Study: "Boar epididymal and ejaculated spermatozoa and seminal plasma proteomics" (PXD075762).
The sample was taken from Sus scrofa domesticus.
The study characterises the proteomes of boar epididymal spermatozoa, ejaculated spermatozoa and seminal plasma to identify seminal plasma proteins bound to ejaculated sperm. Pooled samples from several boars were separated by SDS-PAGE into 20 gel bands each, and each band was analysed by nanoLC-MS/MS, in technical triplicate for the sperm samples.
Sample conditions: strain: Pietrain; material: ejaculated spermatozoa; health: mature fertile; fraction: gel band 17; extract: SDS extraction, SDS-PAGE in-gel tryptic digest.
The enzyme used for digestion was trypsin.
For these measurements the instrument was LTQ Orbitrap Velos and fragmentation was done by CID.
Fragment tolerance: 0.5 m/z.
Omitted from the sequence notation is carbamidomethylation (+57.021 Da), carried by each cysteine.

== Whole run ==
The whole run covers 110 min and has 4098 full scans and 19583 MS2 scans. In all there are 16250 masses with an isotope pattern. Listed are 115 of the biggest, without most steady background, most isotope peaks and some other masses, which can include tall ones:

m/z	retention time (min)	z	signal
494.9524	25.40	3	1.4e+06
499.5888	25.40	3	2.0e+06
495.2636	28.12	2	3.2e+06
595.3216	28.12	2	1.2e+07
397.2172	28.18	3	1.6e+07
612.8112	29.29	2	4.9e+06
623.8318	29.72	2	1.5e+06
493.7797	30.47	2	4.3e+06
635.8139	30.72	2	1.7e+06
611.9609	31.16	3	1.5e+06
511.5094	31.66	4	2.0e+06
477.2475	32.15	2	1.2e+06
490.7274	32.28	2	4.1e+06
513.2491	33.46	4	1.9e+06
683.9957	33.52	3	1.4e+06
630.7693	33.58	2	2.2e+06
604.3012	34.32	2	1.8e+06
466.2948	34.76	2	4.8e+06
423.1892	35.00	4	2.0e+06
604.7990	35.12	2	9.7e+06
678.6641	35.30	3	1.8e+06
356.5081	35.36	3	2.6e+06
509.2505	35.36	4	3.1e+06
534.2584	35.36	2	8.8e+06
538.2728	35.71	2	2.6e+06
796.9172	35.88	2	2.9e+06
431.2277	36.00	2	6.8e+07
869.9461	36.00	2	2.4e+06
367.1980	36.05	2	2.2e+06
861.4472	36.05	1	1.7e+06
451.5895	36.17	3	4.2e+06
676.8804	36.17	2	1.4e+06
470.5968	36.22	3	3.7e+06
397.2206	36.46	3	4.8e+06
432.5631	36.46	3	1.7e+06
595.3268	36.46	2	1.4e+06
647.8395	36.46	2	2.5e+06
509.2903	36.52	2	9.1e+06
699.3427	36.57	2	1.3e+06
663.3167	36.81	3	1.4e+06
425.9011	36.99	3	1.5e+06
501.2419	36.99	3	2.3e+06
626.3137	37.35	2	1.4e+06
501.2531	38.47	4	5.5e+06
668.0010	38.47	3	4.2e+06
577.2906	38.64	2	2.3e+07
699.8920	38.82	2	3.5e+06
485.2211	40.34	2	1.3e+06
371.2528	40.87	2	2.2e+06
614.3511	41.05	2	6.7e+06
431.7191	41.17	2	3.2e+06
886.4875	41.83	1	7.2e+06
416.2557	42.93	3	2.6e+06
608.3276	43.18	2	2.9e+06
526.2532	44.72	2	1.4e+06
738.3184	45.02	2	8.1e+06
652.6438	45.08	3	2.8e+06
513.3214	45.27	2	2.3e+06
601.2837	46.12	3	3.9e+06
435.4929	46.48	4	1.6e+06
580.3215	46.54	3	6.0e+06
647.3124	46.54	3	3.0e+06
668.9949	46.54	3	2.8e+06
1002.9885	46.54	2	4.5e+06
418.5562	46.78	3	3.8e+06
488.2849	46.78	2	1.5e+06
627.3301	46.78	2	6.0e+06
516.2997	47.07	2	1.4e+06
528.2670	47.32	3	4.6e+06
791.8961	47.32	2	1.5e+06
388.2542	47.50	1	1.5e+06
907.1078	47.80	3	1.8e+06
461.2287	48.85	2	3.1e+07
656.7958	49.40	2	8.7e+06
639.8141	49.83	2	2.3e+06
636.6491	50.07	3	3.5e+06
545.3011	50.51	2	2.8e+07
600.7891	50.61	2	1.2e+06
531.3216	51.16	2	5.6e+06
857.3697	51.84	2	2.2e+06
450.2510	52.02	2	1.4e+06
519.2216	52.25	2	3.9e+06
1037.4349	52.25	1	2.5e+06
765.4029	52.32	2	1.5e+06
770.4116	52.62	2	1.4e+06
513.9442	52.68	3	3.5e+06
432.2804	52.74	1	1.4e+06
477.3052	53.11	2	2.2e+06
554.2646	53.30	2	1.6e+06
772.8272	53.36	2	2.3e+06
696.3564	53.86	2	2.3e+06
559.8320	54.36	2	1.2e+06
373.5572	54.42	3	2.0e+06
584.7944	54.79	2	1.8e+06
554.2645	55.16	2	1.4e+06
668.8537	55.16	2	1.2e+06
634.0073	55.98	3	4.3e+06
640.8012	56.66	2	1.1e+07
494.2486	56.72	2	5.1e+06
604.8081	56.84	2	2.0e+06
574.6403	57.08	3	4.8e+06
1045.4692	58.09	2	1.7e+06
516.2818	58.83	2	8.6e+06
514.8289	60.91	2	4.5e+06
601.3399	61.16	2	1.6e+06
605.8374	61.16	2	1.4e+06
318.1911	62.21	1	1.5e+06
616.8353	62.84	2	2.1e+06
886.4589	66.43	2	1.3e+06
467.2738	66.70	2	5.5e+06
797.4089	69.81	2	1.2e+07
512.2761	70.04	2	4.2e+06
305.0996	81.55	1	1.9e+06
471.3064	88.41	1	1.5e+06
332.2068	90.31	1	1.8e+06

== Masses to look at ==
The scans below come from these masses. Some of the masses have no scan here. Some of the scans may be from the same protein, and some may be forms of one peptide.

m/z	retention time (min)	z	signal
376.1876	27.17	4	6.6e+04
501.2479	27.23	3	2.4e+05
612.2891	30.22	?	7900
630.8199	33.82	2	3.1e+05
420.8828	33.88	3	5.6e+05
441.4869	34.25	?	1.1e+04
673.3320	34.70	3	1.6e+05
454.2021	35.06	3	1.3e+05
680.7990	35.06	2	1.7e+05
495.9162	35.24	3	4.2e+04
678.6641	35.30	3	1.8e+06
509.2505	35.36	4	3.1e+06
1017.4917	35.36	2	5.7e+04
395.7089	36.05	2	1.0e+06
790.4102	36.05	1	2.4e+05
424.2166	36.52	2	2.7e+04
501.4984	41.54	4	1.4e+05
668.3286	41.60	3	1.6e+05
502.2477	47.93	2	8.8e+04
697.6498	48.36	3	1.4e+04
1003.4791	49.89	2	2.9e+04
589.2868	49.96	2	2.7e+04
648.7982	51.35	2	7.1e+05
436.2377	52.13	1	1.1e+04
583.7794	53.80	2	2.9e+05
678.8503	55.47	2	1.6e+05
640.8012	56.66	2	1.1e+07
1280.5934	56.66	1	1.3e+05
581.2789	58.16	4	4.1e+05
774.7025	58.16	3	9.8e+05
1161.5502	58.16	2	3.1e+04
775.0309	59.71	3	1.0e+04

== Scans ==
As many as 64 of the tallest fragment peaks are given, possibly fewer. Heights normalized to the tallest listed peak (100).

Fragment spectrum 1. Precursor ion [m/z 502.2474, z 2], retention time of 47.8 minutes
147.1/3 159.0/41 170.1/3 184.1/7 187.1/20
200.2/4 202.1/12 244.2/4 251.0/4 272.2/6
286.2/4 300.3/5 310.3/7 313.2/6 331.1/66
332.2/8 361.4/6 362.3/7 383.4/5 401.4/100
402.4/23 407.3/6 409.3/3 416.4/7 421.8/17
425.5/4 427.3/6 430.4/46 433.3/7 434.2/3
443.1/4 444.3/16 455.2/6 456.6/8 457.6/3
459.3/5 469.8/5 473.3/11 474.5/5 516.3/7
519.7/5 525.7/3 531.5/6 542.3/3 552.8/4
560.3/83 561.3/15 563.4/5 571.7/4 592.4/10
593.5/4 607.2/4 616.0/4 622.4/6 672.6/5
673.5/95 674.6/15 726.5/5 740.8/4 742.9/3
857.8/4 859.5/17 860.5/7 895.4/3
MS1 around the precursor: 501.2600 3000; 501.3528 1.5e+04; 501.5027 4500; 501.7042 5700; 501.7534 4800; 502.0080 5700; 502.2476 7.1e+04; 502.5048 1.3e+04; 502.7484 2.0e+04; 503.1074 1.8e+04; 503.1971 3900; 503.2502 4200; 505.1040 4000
Assigned peaks: {"310.3": "y2 +YK", "473.3": "y3 +Y", "560.3": "y4 +S", "673.5": "y5 +I", "859.5": "y6 +W", "430.4": "y6²⁺", "331.1": "b3 +SGW", "444.3": "b4 +I", "531.5": "b5 +S", "542.3": "y4-H2O", "313.2": "b3-H2O", "159.0": "imm. W", "474.5": "y3 iso1", "561.3": "y4 iso1", "674.6": "y5 iso1", "860.5": "y6 iso1"}
Proposed peptide: SGWISYYK
P(correct): 99%
Alternative assignments: none close
Protein: Carbohydrate-binding protein AQN-3 (P24020) (or a close relative)

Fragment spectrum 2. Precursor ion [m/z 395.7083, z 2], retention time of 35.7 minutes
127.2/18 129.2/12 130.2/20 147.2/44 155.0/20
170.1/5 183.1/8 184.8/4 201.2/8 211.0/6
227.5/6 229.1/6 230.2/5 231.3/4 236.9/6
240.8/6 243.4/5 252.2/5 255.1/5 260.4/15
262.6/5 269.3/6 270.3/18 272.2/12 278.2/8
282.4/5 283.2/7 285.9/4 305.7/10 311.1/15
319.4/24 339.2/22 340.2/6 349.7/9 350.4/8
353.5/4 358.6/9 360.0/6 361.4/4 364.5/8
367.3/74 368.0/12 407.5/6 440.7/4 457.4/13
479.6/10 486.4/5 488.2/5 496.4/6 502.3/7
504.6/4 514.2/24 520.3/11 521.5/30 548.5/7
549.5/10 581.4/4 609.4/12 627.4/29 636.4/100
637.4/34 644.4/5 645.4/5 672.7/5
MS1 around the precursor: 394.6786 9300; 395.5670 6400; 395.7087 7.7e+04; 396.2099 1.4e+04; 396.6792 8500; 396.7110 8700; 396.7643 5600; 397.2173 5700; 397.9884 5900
Assigned peaks: {"147.2": "y1 +K", "260.4": "y2 +L", "407.5": "y3 +F", "521.5": "y4 +N", "636.4": "y5 +D", "367.3": "y6²⁺ +P", "155.0": "b2 +GP", "270.3": "b3 +D", "644.4": "b6 +NFL", "129.2": "y1-H2O", "130.2": "y1-NH3", "243.4": "y2-NH3", "252.2": "b3-H2O", "627.4": "b6-NH3", "127.2": "a2", "637.4": "y5 iso1"}
Proposed peptide: GPDNFLK
P(correct): 99%
Alternative assignments: none close
Protein: Carbohydrate-binding protein AQN-3 (P24020) (or a close relative)

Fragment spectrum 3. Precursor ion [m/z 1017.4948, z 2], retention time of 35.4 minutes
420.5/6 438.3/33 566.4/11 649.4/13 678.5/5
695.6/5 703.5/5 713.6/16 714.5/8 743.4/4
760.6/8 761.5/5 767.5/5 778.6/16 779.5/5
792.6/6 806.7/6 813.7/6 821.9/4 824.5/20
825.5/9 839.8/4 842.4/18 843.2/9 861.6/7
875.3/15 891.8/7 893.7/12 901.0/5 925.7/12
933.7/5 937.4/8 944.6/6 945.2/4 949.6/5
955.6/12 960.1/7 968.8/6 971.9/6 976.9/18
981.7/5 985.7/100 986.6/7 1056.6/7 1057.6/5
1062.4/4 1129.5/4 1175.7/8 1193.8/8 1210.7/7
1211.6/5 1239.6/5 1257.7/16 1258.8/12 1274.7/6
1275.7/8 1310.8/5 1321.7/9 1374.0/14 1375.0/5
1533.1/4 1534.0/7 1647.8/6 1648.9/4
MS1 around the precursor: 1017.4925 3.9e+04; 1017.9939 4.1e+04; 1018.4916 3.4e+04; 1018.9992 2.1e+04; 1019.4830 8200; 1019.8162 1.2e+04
Assigned peaks: {"438.3": "y4", "566.4": "y5 +K", "713.6": "y6 +M[Oxidation]", "842.4": "y7 +E", "955.6": "y8 +I", "1056.6": "y9 +T", "1274.7": "y10 +W[Dioxidation]", "1374.0": "y11 +V", "1534.0": "y12 +C", "767.5": "y12²⁺", "1647.8": "y13 +N", "875.3": "y14²⁺ +T", "925.7": "y15²⁺ +T", "760.6": "b7", "1321.7": "b11", "420.5": "y4-H2O", "695.6": "y6-H2O", "1257.7": "y10-NH3", "743.4": "b7-NH3", "1175.7": "b10-NH3", "824.5": "y7-H2O or y13²⁺", "714.5": "y6 iso1", "761.5": "b7 iso1", "843.2": "y7 iso1", "1057.6": "y9 iso1", "1258.8": "y10-NH3 iso1", "1375.0": "y11 iso1", "1648.9": "y13 iso1"}
Proposed peptide: ALTTNCVW[Dioxidation]TIEM[Oxidation]KPGHK
P(correct): 85%
Alternative assignments: none close
Protein: Carbohydrate-binding protein AQN-3 (P24020) (or a close relative)

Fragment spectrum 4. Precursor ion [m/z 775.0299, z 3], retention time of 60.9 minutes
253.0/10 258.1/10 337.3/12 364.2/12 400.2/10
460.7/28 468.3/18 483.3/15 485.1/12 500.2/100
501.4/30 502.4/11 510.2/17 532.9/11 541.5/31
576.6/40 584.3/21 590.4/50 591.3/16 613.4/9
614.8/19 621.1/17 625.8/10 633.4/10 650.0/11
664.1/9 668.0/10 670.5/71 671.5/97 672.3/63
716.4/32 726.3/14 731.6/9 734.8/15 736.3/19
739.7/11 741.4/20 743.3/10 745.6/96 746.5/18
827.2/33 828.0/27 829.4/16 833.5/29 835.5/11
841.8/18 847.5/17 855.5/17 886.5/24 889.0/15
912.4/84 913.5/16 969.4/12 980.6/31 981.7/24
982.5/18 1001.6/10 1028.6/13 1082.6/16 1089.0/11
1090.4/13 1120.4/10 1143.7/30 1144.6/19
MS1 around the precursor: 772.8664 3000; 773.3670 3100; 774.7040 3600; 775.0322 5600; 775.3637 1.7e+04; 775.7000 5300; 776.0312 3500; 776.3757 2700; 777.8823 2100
Assigned peaks: {"500.2": "y5", "613.4": "y6 +I", "670.5": "y7 +G", "833.5": "y8 +Y", "980.6": "y9 +F", "1143.7": "y10 +Y", "541.5": "b10²⁺", "745.6": "b13²⁺ +VYF", "827.2": "b14²⁺ +Y", "912.4": "b16²⁺ +GI", "1089.0": "b20²⁺", "501.4": "y5 iso1", "981.7": "y9 iso1", "1144.6": "y10 iso1"}
Proposed peptide: DSHHPASSFN[Deamidated]VYFYGIPQGAK
P(correct): 60%
Alternative assignments: none close
Protein: Carbohydrate-binding protein AQN-3 (P24020), if the peptide is right

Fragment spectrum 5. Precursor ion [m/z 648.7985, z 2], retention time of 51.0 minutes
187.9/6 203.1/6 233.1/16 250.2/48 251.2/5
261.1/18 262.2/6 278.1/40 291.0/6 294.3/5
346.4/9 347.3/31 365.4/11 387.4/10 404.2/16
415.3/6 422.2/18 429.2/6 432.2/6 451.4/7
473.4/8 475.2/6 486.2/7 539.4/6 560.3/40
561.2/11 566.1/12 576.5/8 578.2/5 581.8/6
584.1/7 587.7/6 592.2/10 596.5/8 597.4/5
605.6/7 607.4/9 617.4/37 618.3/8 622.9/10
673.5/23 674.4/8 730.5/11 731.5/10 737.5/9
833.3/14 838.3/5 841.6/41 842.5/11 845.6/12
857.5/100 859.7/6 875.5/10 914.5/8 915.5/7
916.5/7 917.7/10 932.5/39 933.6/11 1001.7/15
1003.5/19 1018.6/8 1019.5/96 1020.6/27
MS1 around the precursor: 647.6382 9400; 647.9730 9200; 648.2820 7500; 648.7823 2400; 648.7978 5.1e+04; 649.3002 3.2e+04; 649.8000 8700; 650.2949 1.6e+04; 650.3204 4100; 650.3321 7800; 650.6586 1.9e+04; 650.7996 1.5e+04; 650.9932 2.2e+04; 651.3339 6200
Compared with scan 1, the neutral mass is about 293.10 Da heavier. Recurring here: scan 1's y3, y4 and y5. Shifted by that mass: scan 1's b4 to 737.5 (b6 here).
Assigned peaks: {"473.4": "y3 +YYK", "560.3": "y4 +S", "673.5": "y5 +I", "875.5": "y6 +W[Oxidation]", "932.5": "y7 +G", "1019.5": "y8 +S", "278.1": "b2 +NY", "422.2": "b4 +SG", "737.5": "b6 +W[Oxidation]I", "914.5": "y7-H2O", "261.1": "b2-NH3", "347.3": "b3-H2O", "404.2": "b4-H2O", "250.2": "a2", "561.2": "y4 iso1", "674.4": "y5 iso1", "933.6": "y7 iso1", "1020.6": "y8 iso1"}
Proposed peptide: NYSGW[Oxidation]ISYYK
P(correct): 90%
Alternative assignments: none close
Protein: Carbohydrate-binding protein AQN-3 (P24020) (or a close relative)

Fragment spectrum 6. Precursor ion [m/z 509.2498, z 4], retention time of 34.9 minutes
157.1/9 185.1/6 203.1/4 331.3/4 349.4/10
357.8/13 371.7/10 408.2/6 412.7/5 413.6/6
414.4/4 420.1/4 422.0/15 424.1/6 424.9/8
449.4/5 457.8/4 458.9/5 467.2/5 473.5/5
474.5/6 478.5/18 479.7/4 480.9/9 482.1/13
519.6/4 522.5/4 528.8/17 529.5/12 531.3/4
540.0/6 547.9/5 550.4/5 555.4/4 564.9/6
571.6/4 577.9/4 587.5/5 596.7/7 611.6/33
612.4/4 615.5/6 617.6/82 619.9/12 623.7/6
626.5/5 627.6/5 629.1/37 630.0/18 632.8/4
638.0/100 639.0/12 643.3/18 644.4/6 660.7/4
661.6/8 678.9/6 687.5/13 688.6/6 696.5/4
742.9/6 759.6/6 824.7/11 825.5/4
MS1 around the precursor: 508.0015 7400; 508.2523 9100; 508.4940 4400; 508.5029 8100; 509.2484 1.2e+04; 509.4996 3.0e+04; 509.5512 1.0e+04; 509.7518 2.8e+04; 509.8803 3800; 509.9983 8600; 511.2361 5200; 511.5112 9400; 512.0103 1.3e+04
Assigned peaks: {"422.0": "y7²⁺", "478.5": "y8²⁺ +I", "528.8": "y9²⁺ +T", "638.0": "y10²⁺ +W[Dioxidation]", "687.5": "y11²⁺ +V", "824.7": "y13²⁺ +NC", "617.6": "y15³⁺ +TT", "185.1": "b2 +AL", "629.1": "y10-H2O²⁺", "643.3": "b6-H2O", "480.9": "b8-H2O²⁺", "157.1": "a2", "644.4": "b6-H2O iso1"}
Proposed peptide: ALTTNCVW[Dioxidation]TIEM[Oxidation]KPGHK
P(correct): 70%
Alternative assignments: ALTTNCVW[Dioxidation]TIEMKP[Oxidation]GHK - 20%
Protein: Carbohydrate-binding protein AQN-3 (P24020) (or a close relative)

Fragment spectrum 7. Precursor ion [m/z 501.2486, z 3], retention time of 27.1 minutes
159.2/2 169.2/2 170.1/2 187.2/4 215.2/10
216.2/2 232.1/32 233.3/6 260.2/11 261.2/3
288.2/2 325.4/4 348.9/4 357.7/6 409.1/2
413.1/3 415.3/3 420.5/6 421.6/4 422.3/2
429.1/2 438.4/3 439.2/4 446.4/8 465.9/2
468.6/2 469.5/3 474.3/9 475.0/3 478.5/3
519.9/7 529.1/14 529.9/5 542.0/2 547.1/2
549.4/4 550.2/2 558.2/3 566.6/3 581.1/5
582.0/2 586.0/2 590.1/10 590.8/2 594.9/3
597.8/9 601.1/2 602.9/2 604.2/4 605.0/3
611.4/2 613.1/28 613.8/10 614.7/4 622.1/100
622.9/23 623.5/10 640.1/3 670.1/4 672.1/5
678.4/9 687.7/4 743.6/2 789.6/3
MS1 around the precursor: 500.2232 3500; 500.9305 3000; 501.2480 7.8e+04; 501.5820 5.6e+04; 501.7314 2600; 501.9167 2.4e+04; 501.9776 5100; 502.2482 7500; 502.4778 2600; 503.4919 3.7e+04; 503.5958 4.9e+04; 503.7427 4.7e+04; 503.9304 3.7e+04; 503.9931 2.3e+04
Assigned peaks: {"622.1": "y10²⁺", "260.2": "b2 +CV", "547.1": "b4 +WT", "678.4": "b11²⁺", "613.1": "y10-H2O²⁺", "232.1": "a2", "529.1": "y9²⁺ or b4-H2O", "159.2": "imm. W"}
Proposed peptide: CVWTIEM[Oxidation]KPGHK
P(correct): 99%
Alternative assignments: none close
Protein: Carbohydrate-binding protein AQN-3 (P24020) (or a close relative)

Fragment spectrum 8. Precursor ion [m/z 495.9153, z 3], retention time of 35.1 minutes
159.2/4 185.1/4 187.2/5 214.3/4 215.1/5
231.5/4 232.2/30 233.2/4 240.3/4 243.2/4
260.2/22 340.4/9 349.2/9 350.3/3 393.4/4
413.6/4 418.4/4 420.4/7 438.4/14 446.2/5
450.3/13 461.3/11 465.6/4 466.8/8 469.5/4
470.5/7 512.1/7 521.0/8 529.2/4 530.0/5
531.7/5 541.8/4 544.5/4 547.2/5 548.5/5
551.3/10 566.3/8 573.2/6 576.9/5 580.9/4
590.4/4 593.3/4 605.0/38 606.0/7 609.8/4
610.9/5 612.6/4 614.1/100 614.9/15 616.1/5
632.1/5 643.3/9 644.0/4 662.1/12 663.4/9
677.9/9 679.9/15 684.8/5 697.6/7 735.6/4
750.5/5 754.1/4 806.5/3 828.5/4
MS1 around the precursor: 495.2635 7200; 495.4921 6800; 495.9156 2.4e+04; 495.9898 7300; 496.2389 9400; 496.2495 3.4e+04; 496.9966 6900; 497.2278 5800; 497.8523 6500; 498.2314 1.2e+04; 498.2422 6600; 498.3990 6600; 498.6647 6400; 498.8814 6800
Assigned peaks: {"438.4": "y4", "566.3": "y5 +K", "697.6": "y6 +M", "349.2": "y6²⁺", "521.0": "y9²⁺ +TIE", "614.1": "y10²⁺ +W", "663.4": "y11²⁺ +V", "260.2": "b2 +CV", "446.2": "b3 +W", "605.0": "y10-H2O²⁺", "232.2": "a2", "418.4": "a3", "159.2": "imm. W"}
Proposed peptide: CVWTIEMKPGHK
P(correct): 99%
Alternative assignments: none close
Protein: Carbohydrate-binding protein AQN-3 (P24020) (or a close relative)

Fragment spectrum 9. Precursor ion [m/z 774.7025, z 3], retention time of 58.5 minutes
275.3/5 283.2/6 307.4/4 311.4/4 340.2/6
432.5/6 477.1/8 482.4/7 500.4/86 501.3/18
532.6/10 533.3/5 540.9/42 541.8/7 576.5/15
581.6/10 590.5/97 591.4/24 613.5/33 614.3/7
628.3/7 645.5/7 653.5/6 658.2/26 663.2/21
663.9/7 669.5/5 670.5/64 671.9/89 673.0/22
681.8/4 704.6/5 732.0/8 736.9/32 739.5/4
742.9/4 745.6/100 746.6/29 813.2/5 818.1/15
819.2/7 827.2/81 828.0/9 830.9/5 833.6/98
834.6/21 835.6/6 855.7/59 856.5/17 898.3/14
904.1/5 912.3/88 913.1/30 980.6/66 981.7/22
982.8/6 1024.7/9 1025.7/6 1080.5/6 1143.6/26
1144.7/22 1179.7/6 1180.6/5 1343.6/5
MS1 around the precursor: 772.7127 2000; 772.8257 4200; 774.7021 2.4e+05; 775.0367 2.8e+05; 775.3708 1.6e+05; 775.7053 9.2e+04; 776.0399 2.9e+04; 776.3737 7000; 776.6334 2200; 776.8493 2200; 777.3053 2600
Assigned peaks: {"275.3": "y3 +GAK", "500.4": "y5 +PQ", "613.5": "y6 +I", "307.4": "y6²⁺", "670.5": "y7 +G", "833.6": "y8 +Y", "980.6": "y9 +F", "1143.6": "y10 +Y", "340.2": "b3 +DSH", "645.5": "b6 +HPA", "1080.5": "b10", "540.9": "b10²⁺", "1179.7": "b11 +V", "590.5": "b11²⁺", "671.9": "b12²⁺ +Y", "745.6": "b13²⁺ +F", "827.2": "b14²⁺ +Y", "855.7": "b15²⁺ +G", "912.3": "b16²⁺ +I", "1024.7": "b18²⁺ +PQ", "482.4": "y5-H2O", "653.5": "y7-NH3", "581.6": "b11-H2O²⁺", "663.2": "b12-H2O²⁺", "818.1": "b14-H2O²⁺", "501.3": "y5 iso1", "834.6": "y8 iso1", "981.7": "y9 iso1", "1144.7": "y10 iso1", "1180.6": "b11 iso1"}
Proposed peptide: DSHHPASSFNVYFYGIPQGAK
P(correct): 99%
Alternative assignments: none close
Protein: Carbohydrate-binding protein AQN-3 (P24020)

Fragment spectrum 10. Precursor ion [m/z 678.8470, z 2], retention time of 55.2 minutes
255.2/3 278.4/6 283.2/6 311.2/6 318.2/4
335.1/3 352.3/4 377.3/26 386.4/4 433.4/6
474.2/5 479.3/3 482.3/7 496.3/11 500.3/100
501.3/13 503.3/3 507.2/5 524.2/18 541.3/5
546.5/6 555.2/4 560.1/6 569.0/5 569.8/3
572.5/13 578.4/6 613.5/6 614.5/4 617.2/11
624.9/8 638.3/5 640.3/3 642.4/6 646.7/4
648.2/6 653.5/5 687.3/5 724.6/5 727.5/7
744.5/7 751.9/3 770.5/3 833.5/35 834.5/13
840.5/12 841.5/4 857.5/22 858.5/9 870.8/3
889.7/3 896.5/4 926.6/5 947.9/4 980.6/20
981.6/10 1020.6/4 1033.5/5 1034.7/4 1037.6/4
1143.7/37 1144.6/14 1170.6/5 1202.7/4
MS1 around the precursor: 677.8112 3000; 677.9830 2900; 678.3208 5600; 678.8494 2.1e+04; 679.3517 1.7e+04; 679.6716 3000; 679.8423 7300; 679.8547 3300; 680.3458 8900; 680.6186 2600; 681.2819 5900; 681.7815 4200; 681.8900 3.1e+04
Compared with scan 9, the neutral mass is about 965.41 Da lighter. The peaks in common include that scan's y5, y6, y8, y9 and y10.
Assigned peaks: {"500.3": "y5", "613.5": "y6 +I", "833.5": "y8 +YG", "980.6": "y9 +F", "1143.7": "y10 +Y", "572.5": "y10²⁺", "377.3": "b3 +NVY", "524.2": "b4 +F", "687.3": "b5 +Y", "744.5": "b6 +G", "857.5": "b7 +I", "386.4": "y4-NH3", "482.3": "y5-H2O", "653.5": "y7-NH3", "507.2": "b4-NH3", "727.5": "b6-NH3", "840.5": "b7-NH3", "496.3": "a4", "926.6": "a8", "501.3": "y5 iso1", "834.5": "y8 iso1", "841.5": "b7-NH3 iso1", "858.5": "b7 iso1", "981.6": "y9 iso1", "1144.6": "y10 iso1"}
Proposed peptide: NVYFYGIPQGAK
P(correct): 90%
Alternative assignments: none close
Protein: Carbohydrate-binding protein AQN-3 (P24020) (or a close relative)

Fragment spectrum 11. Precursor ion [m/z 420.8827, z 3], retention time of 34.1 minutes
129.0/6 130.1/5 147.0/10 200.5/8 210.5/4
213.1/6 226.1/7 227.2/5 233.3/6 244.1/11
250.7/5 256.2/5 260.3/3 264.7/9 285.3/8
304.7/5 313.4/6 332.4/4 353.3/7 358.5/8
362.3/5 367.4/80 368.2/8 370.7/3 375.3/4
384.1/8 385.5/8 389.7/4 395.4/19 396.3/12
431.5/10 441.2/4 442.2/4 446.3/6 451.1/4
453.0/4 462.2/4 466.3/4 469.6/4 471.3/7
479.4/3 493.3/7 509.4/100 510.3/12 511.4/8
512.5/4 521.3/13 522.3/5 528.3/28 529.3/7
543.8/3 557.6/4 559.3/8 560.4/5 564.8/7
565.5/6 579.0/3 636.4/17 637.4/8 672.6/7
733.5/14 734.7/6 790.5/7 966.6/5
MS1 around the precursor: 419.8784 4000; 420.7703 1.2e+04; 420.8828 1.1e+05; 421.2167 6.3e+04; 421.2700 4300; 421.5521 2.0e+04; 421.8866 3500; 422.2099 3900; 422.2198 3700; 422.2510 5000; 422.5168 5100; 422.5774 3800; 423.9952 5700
Relative to scan 2, the neutral mass is about 470.22 Da heavier. Recurring here: that scan's y1, y2, y4, y5 and y6²⁺.
Assigned peaks: {"147.0": "y1 +K", "260.3": "y2 +L", "521.3": "y4 +NF", "636.4": "y5 +D", "733.5": "y6 +P", "367.4": "y6²⁺", "790.5": "y7 +G", "431.5": "y8²⁺ +A", "509.4": "y9²⁺ +R", "244.1": "b2 +DQ", "471.3": "b4 +RA", "528.3": "b5 +G", "264.7": "b5²⁺", "370.7": "b7²⁺ +PD", "226.1": "b2-H2O", "522.3": "y4 iso1", "529.3": "b5 iso1", "637.4": "y5 iso1", "734.7": "y6 iso1"}
Proposed peptide: DQRAGPDNFLK
P(correct): 99%
Alternative assignments: none close
Protein: Carbohydrate-binding protein AQN-3 (P24020) (or a close relative)

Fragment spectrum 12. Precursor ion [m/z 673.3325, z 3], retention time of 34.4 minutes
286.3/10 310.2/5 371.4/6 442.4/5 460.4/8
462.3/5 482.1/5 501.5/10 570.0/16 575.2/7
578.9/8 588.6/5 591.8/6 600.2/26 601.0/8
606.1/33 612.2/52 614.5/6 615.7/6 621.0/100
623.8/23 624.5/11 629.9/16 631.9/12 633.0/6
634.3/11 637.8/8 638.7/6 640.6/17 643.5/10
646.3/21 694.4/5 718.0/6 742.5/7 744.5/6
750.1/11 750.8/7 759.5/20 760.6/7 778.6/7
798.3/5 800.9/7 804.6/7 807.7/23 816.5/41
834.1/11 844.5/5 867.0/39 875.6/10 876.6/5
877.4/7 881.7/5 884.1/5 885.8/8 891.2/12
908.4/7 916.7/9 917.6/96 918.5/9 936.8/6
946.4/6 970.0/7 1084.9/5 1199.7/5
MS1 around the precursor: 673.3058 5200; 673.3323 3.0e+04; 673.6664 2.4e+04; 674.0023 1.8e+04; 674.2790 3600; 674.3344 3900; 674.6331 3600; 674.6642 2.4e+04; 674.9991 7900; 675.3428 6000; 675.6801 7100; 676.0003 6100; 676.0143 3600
Assigned peaks: {"629.9": "y10²⁺", "759.5": "y12²⁺ +CV", "816.5": "y13²⁺ +N", "867.0": "y14²⁺ +T", "917.6": "y15²⁺ +T", "612.2": "y15³⁺", "286.3": "b3 +ALT", "946.4": "b8", "621.0": "y10-H2O²⁺", "807.7": "y13-H2O²⁺", "742.5": "b7-H2O"}
Proposed peptide: ALTTNCVWTIEM[Oxidation]KP[Oxidation]GHK
P(correct): 30%
Alternative assignments: none close
Protein: Carbohydrate-binding protein AQN-3 (P24020) (or a close relative), if the peptide is right

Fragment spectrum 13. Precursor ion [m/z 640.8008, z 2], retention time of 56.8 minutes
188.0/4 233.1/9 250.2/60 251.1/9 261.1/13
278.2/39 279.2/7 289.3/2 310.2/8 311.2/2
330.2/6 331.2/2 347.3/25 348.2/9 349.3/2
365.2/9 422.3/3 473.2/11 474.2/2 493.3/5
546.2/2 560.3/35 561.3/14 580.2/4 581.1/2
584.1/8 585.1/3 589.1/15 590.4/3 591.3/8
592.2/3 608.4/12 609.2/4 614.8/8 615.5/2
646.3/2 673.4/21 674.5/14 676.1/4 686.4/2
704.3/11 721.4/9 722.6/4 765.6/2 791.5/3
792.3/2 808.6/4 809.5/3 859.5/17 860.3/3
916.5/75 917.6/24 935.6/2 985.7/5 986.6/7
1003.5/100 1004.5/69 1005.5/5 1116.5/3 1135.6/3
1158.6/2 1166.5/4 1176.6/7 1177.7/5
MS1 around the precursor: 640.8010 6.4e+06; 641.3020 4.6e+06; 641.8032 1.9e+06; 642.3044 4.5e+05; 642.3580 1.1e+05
Compared with scan 5, the neutral mass is about 16.00 Da lighter. Shared peaks include scan 5's b2, b4, y3, y4 and y5. Shifted by that mass: scan 5's b6 to 721.4, y6 to 859.5, y7 to 916.5, y8 to 1003.5.
Assigned peaks: {"310.2": "y2 +YK", "473.2": "y3 +Y", "560.3": "y4 +S", "673.4": "y5 +I", "859.5": "y6 +W", "916.5": "y7 +G", "1003.5": "y8 +S", "1166.5": "y9 +Y", "584.1": "y9²⁺", "278.2": "b2 +NY", "365.2": "b3 +S", "422.3": "b4 +G", "608.4": "b5 +W", "721.4": "b6 +I", "808.6": "b7 +S", "986.6": "y8-NH3", "261.1": "b2-NH3", "347.3": "b3-H2O", "591.3": "b5-NH3", "704.3": "b6-NH3", "791.5": "b7-NH3", "1116.5": "b9-H2O", "250.2": "a2", "474.2": "y3 iso1", "561.3": "y4 iso1", "592.2": "b5-NH3 iso1", "609.2": "b5 iso1", "722.6": "b6 iso1", "809.5": "b7 iso1", "860.3": "y6 iso1", "917.6": "y7 iso1", "1004.5": "y8 iso1"}
Proposed peptide: NYSGWISYYK
P(correct): 99%
Alternative assignments: none close
Protein: Carbohydrate-binding protein AQN-3 (P24020) (or a close relative)

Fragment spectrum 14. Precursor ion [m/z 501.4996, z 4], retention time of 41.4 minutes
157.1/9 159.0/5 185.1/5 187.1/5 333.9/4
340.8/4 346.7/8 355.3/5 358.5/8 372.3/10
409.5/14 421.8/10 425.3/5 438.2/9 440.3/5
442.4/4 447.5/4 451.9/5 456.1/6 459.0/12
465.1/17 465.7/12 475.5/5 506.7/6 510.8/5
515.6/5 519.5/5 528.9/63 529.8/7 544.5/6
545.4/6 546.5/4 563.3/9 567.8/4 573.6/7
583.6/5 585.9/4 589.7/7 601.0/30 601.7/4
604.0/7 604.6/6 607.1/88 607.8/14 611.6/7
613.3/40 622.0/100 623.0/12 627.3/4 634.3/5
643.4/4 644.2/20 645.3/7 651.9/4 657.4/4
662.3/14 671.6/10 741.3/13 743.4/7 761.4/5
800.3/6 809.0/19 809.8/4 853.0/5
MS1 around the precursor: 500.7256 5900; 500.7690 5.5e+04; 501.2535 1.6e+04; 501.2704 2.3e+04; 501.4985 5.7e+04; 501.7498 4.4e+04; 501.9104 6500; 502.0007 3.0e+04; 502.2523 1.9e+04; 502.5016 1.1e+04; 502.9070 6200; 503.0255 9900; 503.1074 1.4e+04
Assigned peaks: {"438.2": "y4", "421.8": "y7²⁺ +EM[Oxidation]K", "528.9": "y9²⁺ +TI", "622.0": "y10²⁺ +W", "671.6": "y11²⁺ +V", "809.0": "y13²⁺ +N[Deamidated]C", "607.1": "y15³⁺ +TT", "185.1": "b2 +AL", "662.3": "b6", "761.4": "b7 +V", "644.2": "b6-H2O", "465.1": "b8-H2O²⁺", "157.1": "a2", "159.0": "imm. W"}
Proposed peptide: ALTTN[Deamidated]CVWTIEM[Oxidation]KPGHK
P(correct): 85%
Alternative assignments: ALTTN[Deamidated]CVWTIEMKP[Oxidation]GHK - 10%
Protein: Carbohydrate-binding protein AQN-3 (P24020) (or a close relative)

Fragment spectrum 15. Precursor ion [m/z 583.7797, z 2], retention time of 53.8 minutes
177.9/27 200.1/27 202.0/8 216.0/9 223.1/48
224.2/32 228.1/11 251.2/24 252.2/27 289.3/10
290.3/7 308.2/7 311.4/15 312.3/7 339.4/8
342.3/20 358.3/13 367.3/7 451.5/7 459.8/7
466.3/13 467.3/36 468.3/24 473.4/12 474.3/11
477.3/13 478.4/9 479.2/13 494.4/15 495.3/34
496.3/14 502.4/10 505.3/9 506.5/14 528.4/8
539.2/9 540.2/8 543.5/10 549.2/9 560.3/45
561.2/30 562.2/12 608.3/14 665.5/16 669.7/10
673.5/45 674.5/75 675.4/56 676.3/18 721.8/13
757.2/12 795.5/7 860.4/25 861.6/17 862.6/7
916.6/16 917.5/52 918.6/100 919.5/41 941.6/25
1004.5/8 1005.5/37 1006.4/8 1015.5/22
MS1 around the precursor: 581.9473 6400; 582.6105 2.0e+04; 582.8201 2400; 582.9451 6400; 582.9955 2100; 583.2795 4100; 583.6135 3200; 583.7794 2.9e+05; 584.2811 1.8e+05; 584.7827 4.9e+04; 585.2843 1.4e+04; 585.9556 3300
Relative to scan 13, this peptide measures about 114.04 Da lighter. Recurring here: that scan's y3, y4, y5 and y7. Moved by the same mass: scan 13's b3 to 251.2 (b2 here), b4 to 308.2 (b3 here), b5 to 494.4 (b4 here).
Assigned peaks: {"473.4": "y3 +YYK", "560.3": "y4 +S", "673.5": "y5 +I", "916.6": "y7 +GW", "502.4": "y8²⁺ +S", "251.2": "b2 +YS", "308.2": "b3 +G", "494.4": "b4 +W", "223.1": "a2"}
Proposed peptide: YSGWISYYK
P(correct): 85%
Alternative assignments: none close
Protein: Carbohydrate-binding protein AQN-3 (P24020) (or a close relative)

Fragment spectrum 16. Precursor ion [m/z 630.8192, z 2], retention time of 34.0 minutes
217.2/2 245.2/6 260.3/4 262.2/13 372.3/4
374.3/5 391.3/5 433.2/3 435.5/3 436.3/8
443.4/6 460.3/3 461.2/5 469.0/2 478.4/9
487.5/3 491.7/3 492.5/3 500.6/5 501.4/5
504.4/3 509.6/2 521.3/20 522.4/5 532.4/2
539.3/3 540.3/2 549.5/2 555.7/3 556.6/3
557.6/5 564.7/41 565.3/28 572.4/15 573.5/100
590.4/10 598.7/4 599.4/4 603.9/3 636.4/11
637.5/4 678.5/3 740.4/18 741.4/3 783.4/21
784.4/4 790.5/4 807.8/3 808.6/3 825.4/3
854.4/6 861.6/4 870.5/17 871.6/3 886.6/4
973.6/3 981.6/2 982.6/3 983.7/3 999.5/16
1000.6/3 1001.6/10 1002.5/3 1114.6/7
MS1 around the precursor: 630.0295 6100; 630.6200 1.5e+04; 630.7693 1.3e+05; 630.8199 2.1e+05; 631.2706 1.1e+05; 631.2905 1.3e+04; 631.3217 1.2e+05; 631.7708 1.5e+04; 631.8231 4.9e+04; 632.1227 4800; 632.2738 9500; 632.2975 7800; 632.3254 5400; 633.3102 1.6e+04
Same neutral mass as scan 11, in a different charge state and at about the same time. The peaks in common include scan 11's y2, y4, y5 and y7.
Assigned peaks: {"260.3": "y2 +LK", "521.3": "y4 +NF", "636.4": "y5 +D", "790.5": "y7 +GP", "861.6": "y8 +A", "573.5": "y10²⁺ +QR", "740.4": "b7", "854.4": "b8 +N", "1001.6": "b9 +F", "1114.6": "b10 +L", "504.4": "y4-NH3", "999.5": "y9-H2O", "564.7": "y10-H2O²⁺", "372.3": "a3", "522.4": "y4 iso1", "637.5": "y5 iso1", "741.4": "b7 iso1", "1002.5": "b9 iso1"}
Proposed peptide: DQRAGPDNFLK
P(correct): 99%
Alternative assignments: none close
Protein: Carbohydrate-binding protein AQN-3 (P24020) (or a close relative)

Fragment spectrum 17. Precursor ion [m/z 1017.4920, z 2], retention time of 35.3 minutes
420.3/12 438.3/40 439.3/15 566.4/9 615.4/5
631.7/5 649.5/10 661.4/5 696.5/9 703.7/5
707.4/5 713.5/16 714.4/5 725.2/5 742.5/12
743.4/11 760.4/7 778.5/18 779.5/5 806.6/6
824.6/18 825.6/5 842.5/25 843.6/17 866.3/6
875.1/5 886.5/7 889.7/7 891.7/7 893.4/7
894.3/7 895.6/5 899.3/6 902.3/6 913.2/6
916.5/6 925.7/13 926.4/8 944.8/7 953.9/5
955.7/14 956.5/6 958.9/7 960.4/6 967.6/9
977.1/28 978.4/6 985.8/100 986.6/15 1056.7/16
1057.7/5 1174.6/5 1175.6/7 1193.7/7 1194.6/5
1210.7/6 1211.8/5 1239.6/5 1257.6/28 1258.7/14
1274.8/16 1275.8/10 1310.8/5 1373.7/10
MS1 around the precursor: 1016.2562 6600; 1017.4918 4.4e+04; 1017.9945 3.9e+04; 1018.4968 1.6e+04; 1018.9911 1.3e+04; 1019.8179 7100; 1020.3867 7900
Same precursor as scan 3 and at about the same time. The peaks in common include scan 3's y6, y7, y8, y9, y10, y11, y14²⁺ and y15²⁺.
Assigned peaks: {"438.3": "y4", "566.4": "y5 +K", "713.5": "y6 +M[Oxidation]", "842.5": "y7 +E", "955.7": "y8 +I", "1056.7": "y9 +T", "1274.8": "y10 +W[Dioxidation]", "1373.7": "y11 +V", "875.1": "y14²⁺ +TNC", "925.7": "y15²⁺ +T", "661.4": "b6", "760.4": "b7 +V", "978.4": "b8 +W[Dioxidation]", "420.3": "y4-H2O", "696.5": "y6-NH3", "1257.6": "y10-NH3", "742.5": "b7-H2O", "960.4": "b8-H2O", "1174.6": "b10-H2O", "1175.6": "b10-NH3", "824.6": "y13²⁺ or y7-H2O", "439.3": "y4 iso1", "714.4": "y6 iso1", "843.6": "y7 iso1", "956.5": "y8 iso1", "1057.7": "y9 iso1", "1258.7": "y10-NH3 iso1", "1275.8": "y10 iso1"}
Proposed peptide: ALTTNCVW[Dioxidation]TIEM[Oxidation]KPGHK
P(correct): 90%
Alternative assignments: none close
Protein: Carbohydrate-binding protein AQN-3 (P24020) (or a close relative)

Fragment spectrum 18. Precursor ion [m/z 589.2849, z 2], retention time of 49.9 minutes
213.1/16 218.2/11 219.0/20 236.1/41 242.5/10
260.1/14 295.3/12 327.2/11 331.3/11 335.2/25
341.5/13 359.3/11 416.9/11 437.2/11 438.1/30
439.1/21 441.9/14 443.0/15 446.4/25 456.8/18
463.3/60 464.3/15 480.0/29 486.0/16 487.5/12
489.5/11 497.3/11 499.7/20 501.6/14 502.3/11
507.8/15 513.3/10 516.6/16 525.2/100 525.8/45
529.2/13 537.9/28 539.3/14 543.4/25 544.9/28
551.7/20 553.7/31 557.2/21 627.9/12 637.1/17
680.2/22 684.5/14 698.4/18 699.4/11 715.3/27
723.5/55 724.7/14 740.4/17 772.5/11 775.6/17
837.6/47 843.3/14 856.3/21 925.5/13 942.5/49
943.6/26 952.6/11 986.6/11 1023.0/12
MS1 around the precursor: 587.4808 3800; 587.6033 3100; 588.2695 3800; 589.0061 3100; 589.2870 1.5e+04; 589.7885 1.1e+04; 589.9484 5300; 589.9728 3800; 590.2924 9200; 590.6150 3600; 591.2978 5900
Assigned peaks: {"236.1": "y2 +CG", "335.2": "y3 +V", "463.3": "y4 +K", "723.5": "y6 +FL", "837.6": "y7 +N", "952.6": "y8 +D", "525.2": "y9²⁺ +P", "553.7": "y10²⁺ +G", "715.3": "b7", "942.5": "b9 +KV", "218.2": "y2-H2O", "437.2": "b5-H2O", "438.1": "b5-NH3", "698.4": "b7-NH3", "925.5": "b9-NH3", "464.3": "y4 iso1", "943.6": "b9 iso1"}
Proposed peptide: AGPDNFLKVCG
P(correct): 99%
Alternative assignments: none close
Protein: Carbohydrate-binding protein AQN-3 (P24020) (or a close relative)

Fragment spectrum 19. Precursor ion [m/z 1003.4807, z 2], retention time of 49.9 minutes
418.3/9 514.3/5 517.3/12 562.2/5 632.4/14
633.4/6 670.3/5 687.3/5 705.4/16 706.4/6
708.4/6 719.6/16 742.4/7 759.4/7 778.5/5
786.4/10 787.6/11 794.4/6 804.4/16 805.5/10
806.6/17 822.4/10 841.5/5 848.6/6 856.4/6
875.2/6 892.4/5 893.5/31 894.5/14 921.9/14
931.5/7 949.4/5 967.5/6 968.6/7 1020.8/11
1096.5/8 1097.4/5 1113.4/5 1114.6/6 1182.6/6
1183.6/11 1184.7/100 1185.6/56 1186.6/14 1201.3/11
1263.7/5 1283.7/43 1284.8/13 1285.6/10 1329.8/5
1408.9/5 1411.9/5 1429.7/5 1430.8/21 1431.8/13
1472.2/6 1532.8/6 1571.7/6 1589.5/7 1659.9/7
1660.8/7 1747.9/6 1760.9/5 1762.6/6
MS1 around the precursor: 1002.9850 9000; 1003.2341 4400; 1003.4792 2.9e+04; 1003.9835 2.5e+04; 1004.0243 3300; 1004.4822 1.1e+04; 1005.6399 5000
Assigned peaks: {"418.3": "y4", "517.3": "y5 +V", "632.4": "y6 +N[Deamidated]", "719.6": "y7 +S", "806.6": "y8 +S", "893.5": "y9 +S", "1184.7": "y11 +YQ", "1283.7": "y12 +V", "1430.8": "y13 +F", "822.4": "b8", "1659.9": "b16", "1760.9": "b17 +T", "705.4": "b7-H2O", "804.4": "b8-H2O", "967.5": "b9-H2O", "1096.5": "b10-NH3", "1182.6": "b11-H2O", "1183.6": "b11-NH3", "1571.7": "b15-NH3", "794.4": "a8", "633.4": "y6 iso1", "805.5": "b8-H2O iso1", "894.5": "y9 iso1", "1097.4": "b10-NH3 iso1", "1185.6": "y11 iso1", "1284.8": "y12 iso1", "1431.8": "y13 iso1", "1660.8": "b16 iso1"}
Proposed peptide: VCGGTTFVYQSSSN[Deamidated]VATVK
P(correct): 98%
Alternative assignments: none close
Protein: a variant or close relative of Carbohydrate-binding protein AQN-3 (P24020)

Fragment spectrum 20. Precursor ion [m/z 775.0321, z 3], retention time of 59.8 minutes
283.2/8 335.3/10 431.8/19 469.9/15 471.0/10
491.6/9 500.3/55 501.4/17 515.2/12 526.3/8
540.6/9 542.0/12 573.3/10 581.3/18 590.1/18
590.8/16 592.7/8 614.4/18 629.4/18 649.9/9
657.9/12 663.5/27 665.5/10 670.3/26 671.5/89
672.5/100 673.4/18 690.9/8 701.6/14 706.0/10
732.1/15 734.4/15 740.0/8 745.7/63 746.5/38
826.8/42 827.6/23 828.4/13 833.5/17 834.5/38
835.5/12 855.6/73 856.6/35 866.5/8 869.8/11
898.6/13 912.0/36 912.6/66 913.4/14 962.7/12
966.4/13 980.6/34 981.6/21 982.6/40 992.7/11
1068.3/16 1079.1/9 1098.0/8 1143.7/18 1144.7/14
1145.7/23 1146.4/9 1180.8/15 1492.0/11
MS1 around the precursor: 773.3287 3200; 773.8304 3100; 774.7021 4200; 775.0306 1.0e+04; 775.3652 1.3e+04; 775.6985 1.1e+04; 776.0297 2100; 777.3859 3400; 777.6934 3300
Compared with scan 9, the neutral mass is about 0.99 Da heavier. The peaks in common include scan 9's b10²⁺, b11²⁺, b13²⁺, b14²⁺, b15²⁺ and b16²⁺.
Assigned peaks: {"614.4": "y6", "671.5": "y7 +G", "834.5": "y8 +Y", "992.7": "y18²⁺", "966.4": "b9", "540.6": "b10²⁺ +N", "590.1": "b11²⁺ +V", "745.7": "b13²⁺ +YF", "826.8": "b14²⁺ +Y", "855.6": "b15²⁺ +G", "912.0": "b16²⁺ +I", "866.5": "y16-H2O²⁺", "581.3": "b11-H2O²⁺", "835.5": "y8 iso1"}
Proposed peptide: DSHHPASSFNVYFYGIPQ[Deamidated]GAK
P(correct): 65%
Alternative assignments: DSHHPASSFNVYFYGIPQGAK selected as M+1 - 10%; DSHHPASSFN[Deamidated]VYFYGIPQGAK - 10%
Protein: Carbohydrate-binding protein AQN-3 (P24020)

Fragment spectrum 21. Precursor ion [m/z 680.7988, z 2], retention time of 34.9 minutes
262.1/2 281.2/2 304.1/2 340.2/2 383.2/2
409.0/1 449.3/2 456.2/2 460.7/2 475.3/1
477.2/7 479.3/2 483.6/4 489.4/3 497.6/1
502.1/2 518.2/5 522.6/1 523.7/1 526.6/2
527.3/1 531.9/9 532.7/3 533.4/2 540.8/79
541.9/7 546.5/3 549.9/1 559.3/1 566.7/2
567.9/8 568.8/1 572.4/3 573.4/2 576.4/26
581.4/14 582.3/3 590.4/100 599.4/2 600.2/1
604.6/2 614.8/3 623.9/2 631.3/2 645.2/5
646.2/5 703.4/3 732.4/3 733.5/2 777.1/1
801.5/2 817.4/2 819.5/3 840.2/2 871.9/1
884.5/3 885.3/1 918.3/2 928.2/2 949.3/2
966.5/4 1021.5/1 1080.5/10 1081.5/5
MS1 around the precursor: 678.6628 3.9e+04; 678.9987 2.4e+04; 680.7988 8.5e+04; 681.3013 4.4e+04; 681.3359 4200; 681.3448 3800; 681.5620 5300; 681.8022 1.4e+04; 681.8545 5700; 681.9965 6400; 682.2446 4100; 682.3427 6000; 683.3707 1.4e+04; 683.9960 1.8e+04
Relative to scan 9, this peptide measures about 961.50 Da lighter. Shared peaks include scan 9's b3, b6, b10, b10²⁺ and b11²⁺.
Assigned peaks: {"281.2": "y2 +VY", "884.5": "y8", "340.2": "b3 +DSH", "477.2": "b4 +H", "645.2": "b6 +PA", "732.4": "b7 +S", "819.5": "b8 +S", "966.5": "b9 +F", "1080.5": "b10 +N", "540.8": "b10²⁺", "590.4": "b11²⁺ +V", "531.9": "b10-H2O²⁺", "581.4": "b11-H2O²⁺", "449.3": "a4", "546.5": "a5", "733.5": "b7 iso1", "885.3": "y8 iso1", "1081.5": "b10 iso1"}
Proposed peptide: DSHHPASSFNVY
P(correct): 99%
Alternative assignments: none close
Protein: Carbohydrate-binding protein AQN-3 (P24020)

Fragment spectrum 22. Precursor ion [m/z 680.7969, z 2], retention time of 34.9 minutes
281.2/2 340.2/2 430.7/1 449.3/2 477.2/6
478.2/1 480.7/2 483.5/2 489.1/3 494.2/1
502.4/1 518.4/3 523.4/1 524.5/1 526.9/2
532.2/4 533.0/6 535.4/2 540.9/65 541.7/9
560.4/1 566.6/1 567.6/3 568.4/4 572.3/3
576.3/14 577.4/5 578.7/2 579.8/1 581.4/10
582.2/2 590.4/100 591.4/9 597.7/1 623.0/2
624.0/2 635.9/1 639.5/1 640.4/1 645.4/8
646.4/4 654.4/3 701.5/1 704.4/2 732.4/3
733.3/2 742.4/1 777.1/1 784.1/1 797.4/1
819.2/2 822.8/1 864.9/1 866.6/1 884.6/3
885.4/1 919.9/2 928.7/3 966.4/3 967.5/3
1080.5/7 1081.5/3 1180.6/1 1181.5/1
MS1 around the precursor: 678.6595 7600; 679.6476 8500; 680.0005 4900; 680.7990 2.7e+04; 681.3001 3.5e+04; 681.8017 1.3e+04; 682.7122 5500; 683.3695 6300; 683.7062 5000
The same precursor as scan 21 and at about the same time. The peaks in common include that scan's b6, b7, b9, b10, b10²⁺, b11²⁺, y2 and y8.
Assigned peaks: {"281.2": "y2 +VY", "884.6": "y8", "477.2": "b4", "645.4": "b6 +PA", "732.4": "b7 +S", "966.4": "b9 +SF", "1080.5": "b10 +N", "540.9": "b10²⁺", "590.4": "b11²⁺ +V", "581.4": "b11-H2O²⁺", "478.2": "b4 iso1", "646.4": "b6 iso1", "733.3": "b7 iso1", "885.4": "y8 iso1", "967.5": "b9 iso1", "1081.5": "b10 iso1"}
Proposed peptide: DSHHPASSFNVY
P(correct): 99%
Alternative assignments: none close
Protein: Carbohydrate-binding protein AQN-3 (P24020)

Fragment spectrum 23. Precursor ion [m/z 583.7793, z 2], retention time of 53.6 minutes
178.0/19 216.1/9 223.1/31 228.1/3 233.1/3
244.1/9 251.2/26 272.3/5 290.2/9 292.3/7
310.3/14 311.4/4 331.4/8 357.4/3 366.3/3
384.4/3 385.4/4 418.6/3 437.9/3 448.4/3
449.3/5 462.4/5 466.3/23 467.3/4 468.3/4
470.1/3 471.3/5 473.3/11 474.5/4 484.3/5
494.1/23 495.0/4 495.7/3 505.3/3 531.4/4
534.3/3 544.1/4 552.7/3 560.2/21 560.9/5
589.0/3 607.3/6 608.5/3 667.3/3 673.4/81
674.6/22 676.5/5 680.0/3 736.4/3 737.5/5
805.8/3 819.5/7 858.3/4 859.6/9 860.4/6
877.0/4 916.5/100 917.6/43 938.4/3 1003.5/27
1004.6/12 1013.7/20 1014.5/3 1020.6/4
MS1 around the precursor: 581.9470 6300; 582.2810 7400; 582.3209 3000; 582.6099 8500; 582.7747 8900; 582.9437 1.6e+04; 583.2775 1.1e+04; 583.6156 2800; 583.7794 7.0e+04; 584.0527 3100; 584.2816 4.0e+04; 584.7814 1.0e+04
The same precursor as scan 15 and at about the same time. Recurring here: that scan's b2, b4, y3, y4, y5 and y7.
Assigned peaks: {"310.3": "y2 +YK", "473.3": "y3 +Y", "560.2": "y4 +S", "673.4": "y5 +I", "859.6": "y6 +W", "916.5": "y7 +G", "1003.5": "y8 +S", "251.2": "b2 +YS", "494.1": "b4 +GW", "607.3": "b5 +I", "1020.6": "b8 +SYY", "292.3": "y2-H2O", "290.2": "b3-H2O", "223.1": "a2", "474.5": "y3 iso1", "495.0": "b4 iso1", "674.6": "y5 iso1", "917.6": "y7 iso1", "1004.6": "y8 iso1"}
Proposed peptide: YSGWISYYK
P(correct): 99%
Alternative assignments: none close
Protein: Carbohydrate-binding protein AQN-3 (P24020) (or a close relative)

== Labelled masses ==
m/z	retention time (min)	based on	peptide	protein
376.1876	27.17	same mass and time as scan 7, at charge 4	CVWTIEM[Oxidation]KPGHK	Carbohydrate-binding protein AQN-3 (P24020) (or a close relative)
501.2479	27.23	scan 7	CVWTIEM[Oxidation]KPGHK	Carbohydrate-binding protein AQN-3 (P24020) (or a close relative)
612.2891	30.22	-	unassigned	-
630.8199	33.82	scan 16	DQRAGPDNFLK	Carbohydrate-binding protein AQN-3 (P24020) (or a close relative)
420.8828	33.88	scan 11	DQRAGPDNFLK	Carbohydrate-binding protein AQN-3 (P24020) (or a close relative)
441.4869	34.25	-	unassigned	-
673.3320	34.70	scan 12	ALTTNCVWTIEM[Oxidation]KP[Oxidation]GHK (only a guess)	Carbohydrate-binding protein AQN-3 (P24020) (or a close relative), if the peptide is right
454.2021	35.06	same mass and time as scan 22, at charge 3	DSHHPASSFNVY	Carbohydrate-binding protein AQN-3 (P24020)
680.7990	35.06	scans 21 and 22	DSHHPASSFNVY	Carbohydrate-binding protein AQN-3 (P24020)
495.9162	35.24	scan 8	CVWTIEMKPGHK	Carbohydrate-binding protein AQN-3 (P24020) (or a close relative)
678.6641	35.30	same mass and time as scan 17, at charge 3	ALTTNCVW[Dioxidation]TIEM[Oxidation]KPGHK	Carbohydrate-binding protein AQN-3 (P24020) (or a close relative)
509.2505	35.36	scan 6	ALTTNCVW[Dioxidation]TIEM[Oxidation]KPGHK (site uncertain)	Carbohydrate-binding protein AQN-3 (P24020) (or a close relative)
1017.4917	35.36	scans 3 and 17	ALTTNCVW[Dioxidation]TIEM[Oxidation]KPGHK	Carbohydrate-binding protein AQN-3 (P24020) (or a close relative)
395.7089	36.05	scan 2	GPDNFLK	Carbohydrate-binding protein AQN-3 (P24020) (or a close relative)
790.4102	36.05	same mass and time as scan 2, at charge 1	GPDNFLK	Carbohydrate-binding protein AQN-3 (P24020) (or a close relative)
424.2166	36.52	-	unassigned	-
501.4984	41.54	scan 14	ALTTN[Deamidated]CVWTIEM[Oxidation]KPGHK (site uncertain)	Carbohydrate-binding protein AQN-3 (P24020) (or a close relative)
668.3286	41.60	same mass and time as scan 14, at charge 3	ALTTN[Deamidated]CVWTIEM[Oxidation]KPGHK (site uncertain)	Carbohydrate-binding protein AQN-3 (P24020) (or a close relative)
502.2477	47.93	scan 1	SGWISYYK	Carbohydrate-binding protein AQN-3 (P24020) (or a close relative)
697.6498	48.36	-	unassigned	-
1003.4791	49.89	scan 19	VCGGTTFVYQSSSN[Deamidated]VATVK	a variant or close relative of Carbohydrate-binding protein AQN-3 (P24020)
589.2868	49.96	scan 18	AGPDNFLKVCG	Carbohydrate-binding protein AQN-3 (P24020) (or a close relative)
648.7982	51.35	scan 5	NYSGW[Oxidation]ISYYK	Carbohydrate-binding protein AQN-3 (P24020) (or a close relative)
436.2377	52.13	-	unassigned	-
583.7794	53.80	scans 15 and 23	YSGWISYYK	Carbohydrate-binding protein AQN-3 (P24020) (or a close relative)
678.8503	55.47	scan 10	NVYFYGIPQGAK	Carbohydrate-binding protein AQN-3 (P24020) (or a close relative)
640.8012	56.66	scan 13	NYSGWISYYK	Carbohydrate-binding protein AQN-3 (P24020) (or a close relative)
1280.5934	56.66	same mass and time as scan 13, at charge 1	NYSGWISYYK	Carbohydrate-binding protein AQN-3 (P24020) (or a close relative)
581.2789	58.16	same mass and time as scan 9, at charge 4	DSHHPASSFNVYFYGIPQGAK	Carbohydrate-binding protein AQN-3 (P24020)
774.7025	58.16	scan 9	DSHHPASSFNVYFYGIPQGAK	Carbohydrate-binding protein AQN-3 (P24020)
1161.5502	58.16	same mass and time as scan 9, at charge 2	DSHHPASSFNVYFYGIPQGAK	Carbohydrate-binding protein AQN-3 (P24020)
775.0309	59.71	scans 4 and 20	DSHHPASSFNVYFYGIPQ[Deamidated]GAK (modification uncertain)	Carbohydrate-binding protein AQN-3 (P24020)

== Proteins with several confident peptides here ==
- Scans 1, 2, 3, 5, 6, 7, 8, 9, 10, 11, 13, 14, 15, 16, 17, 18, 19, 20, 21, 22 and 23: 12 peptides of Carbohydrate-binding protein AQN-3 (P24020) or of its close relatives. Scans 4 and 12 may belong here too.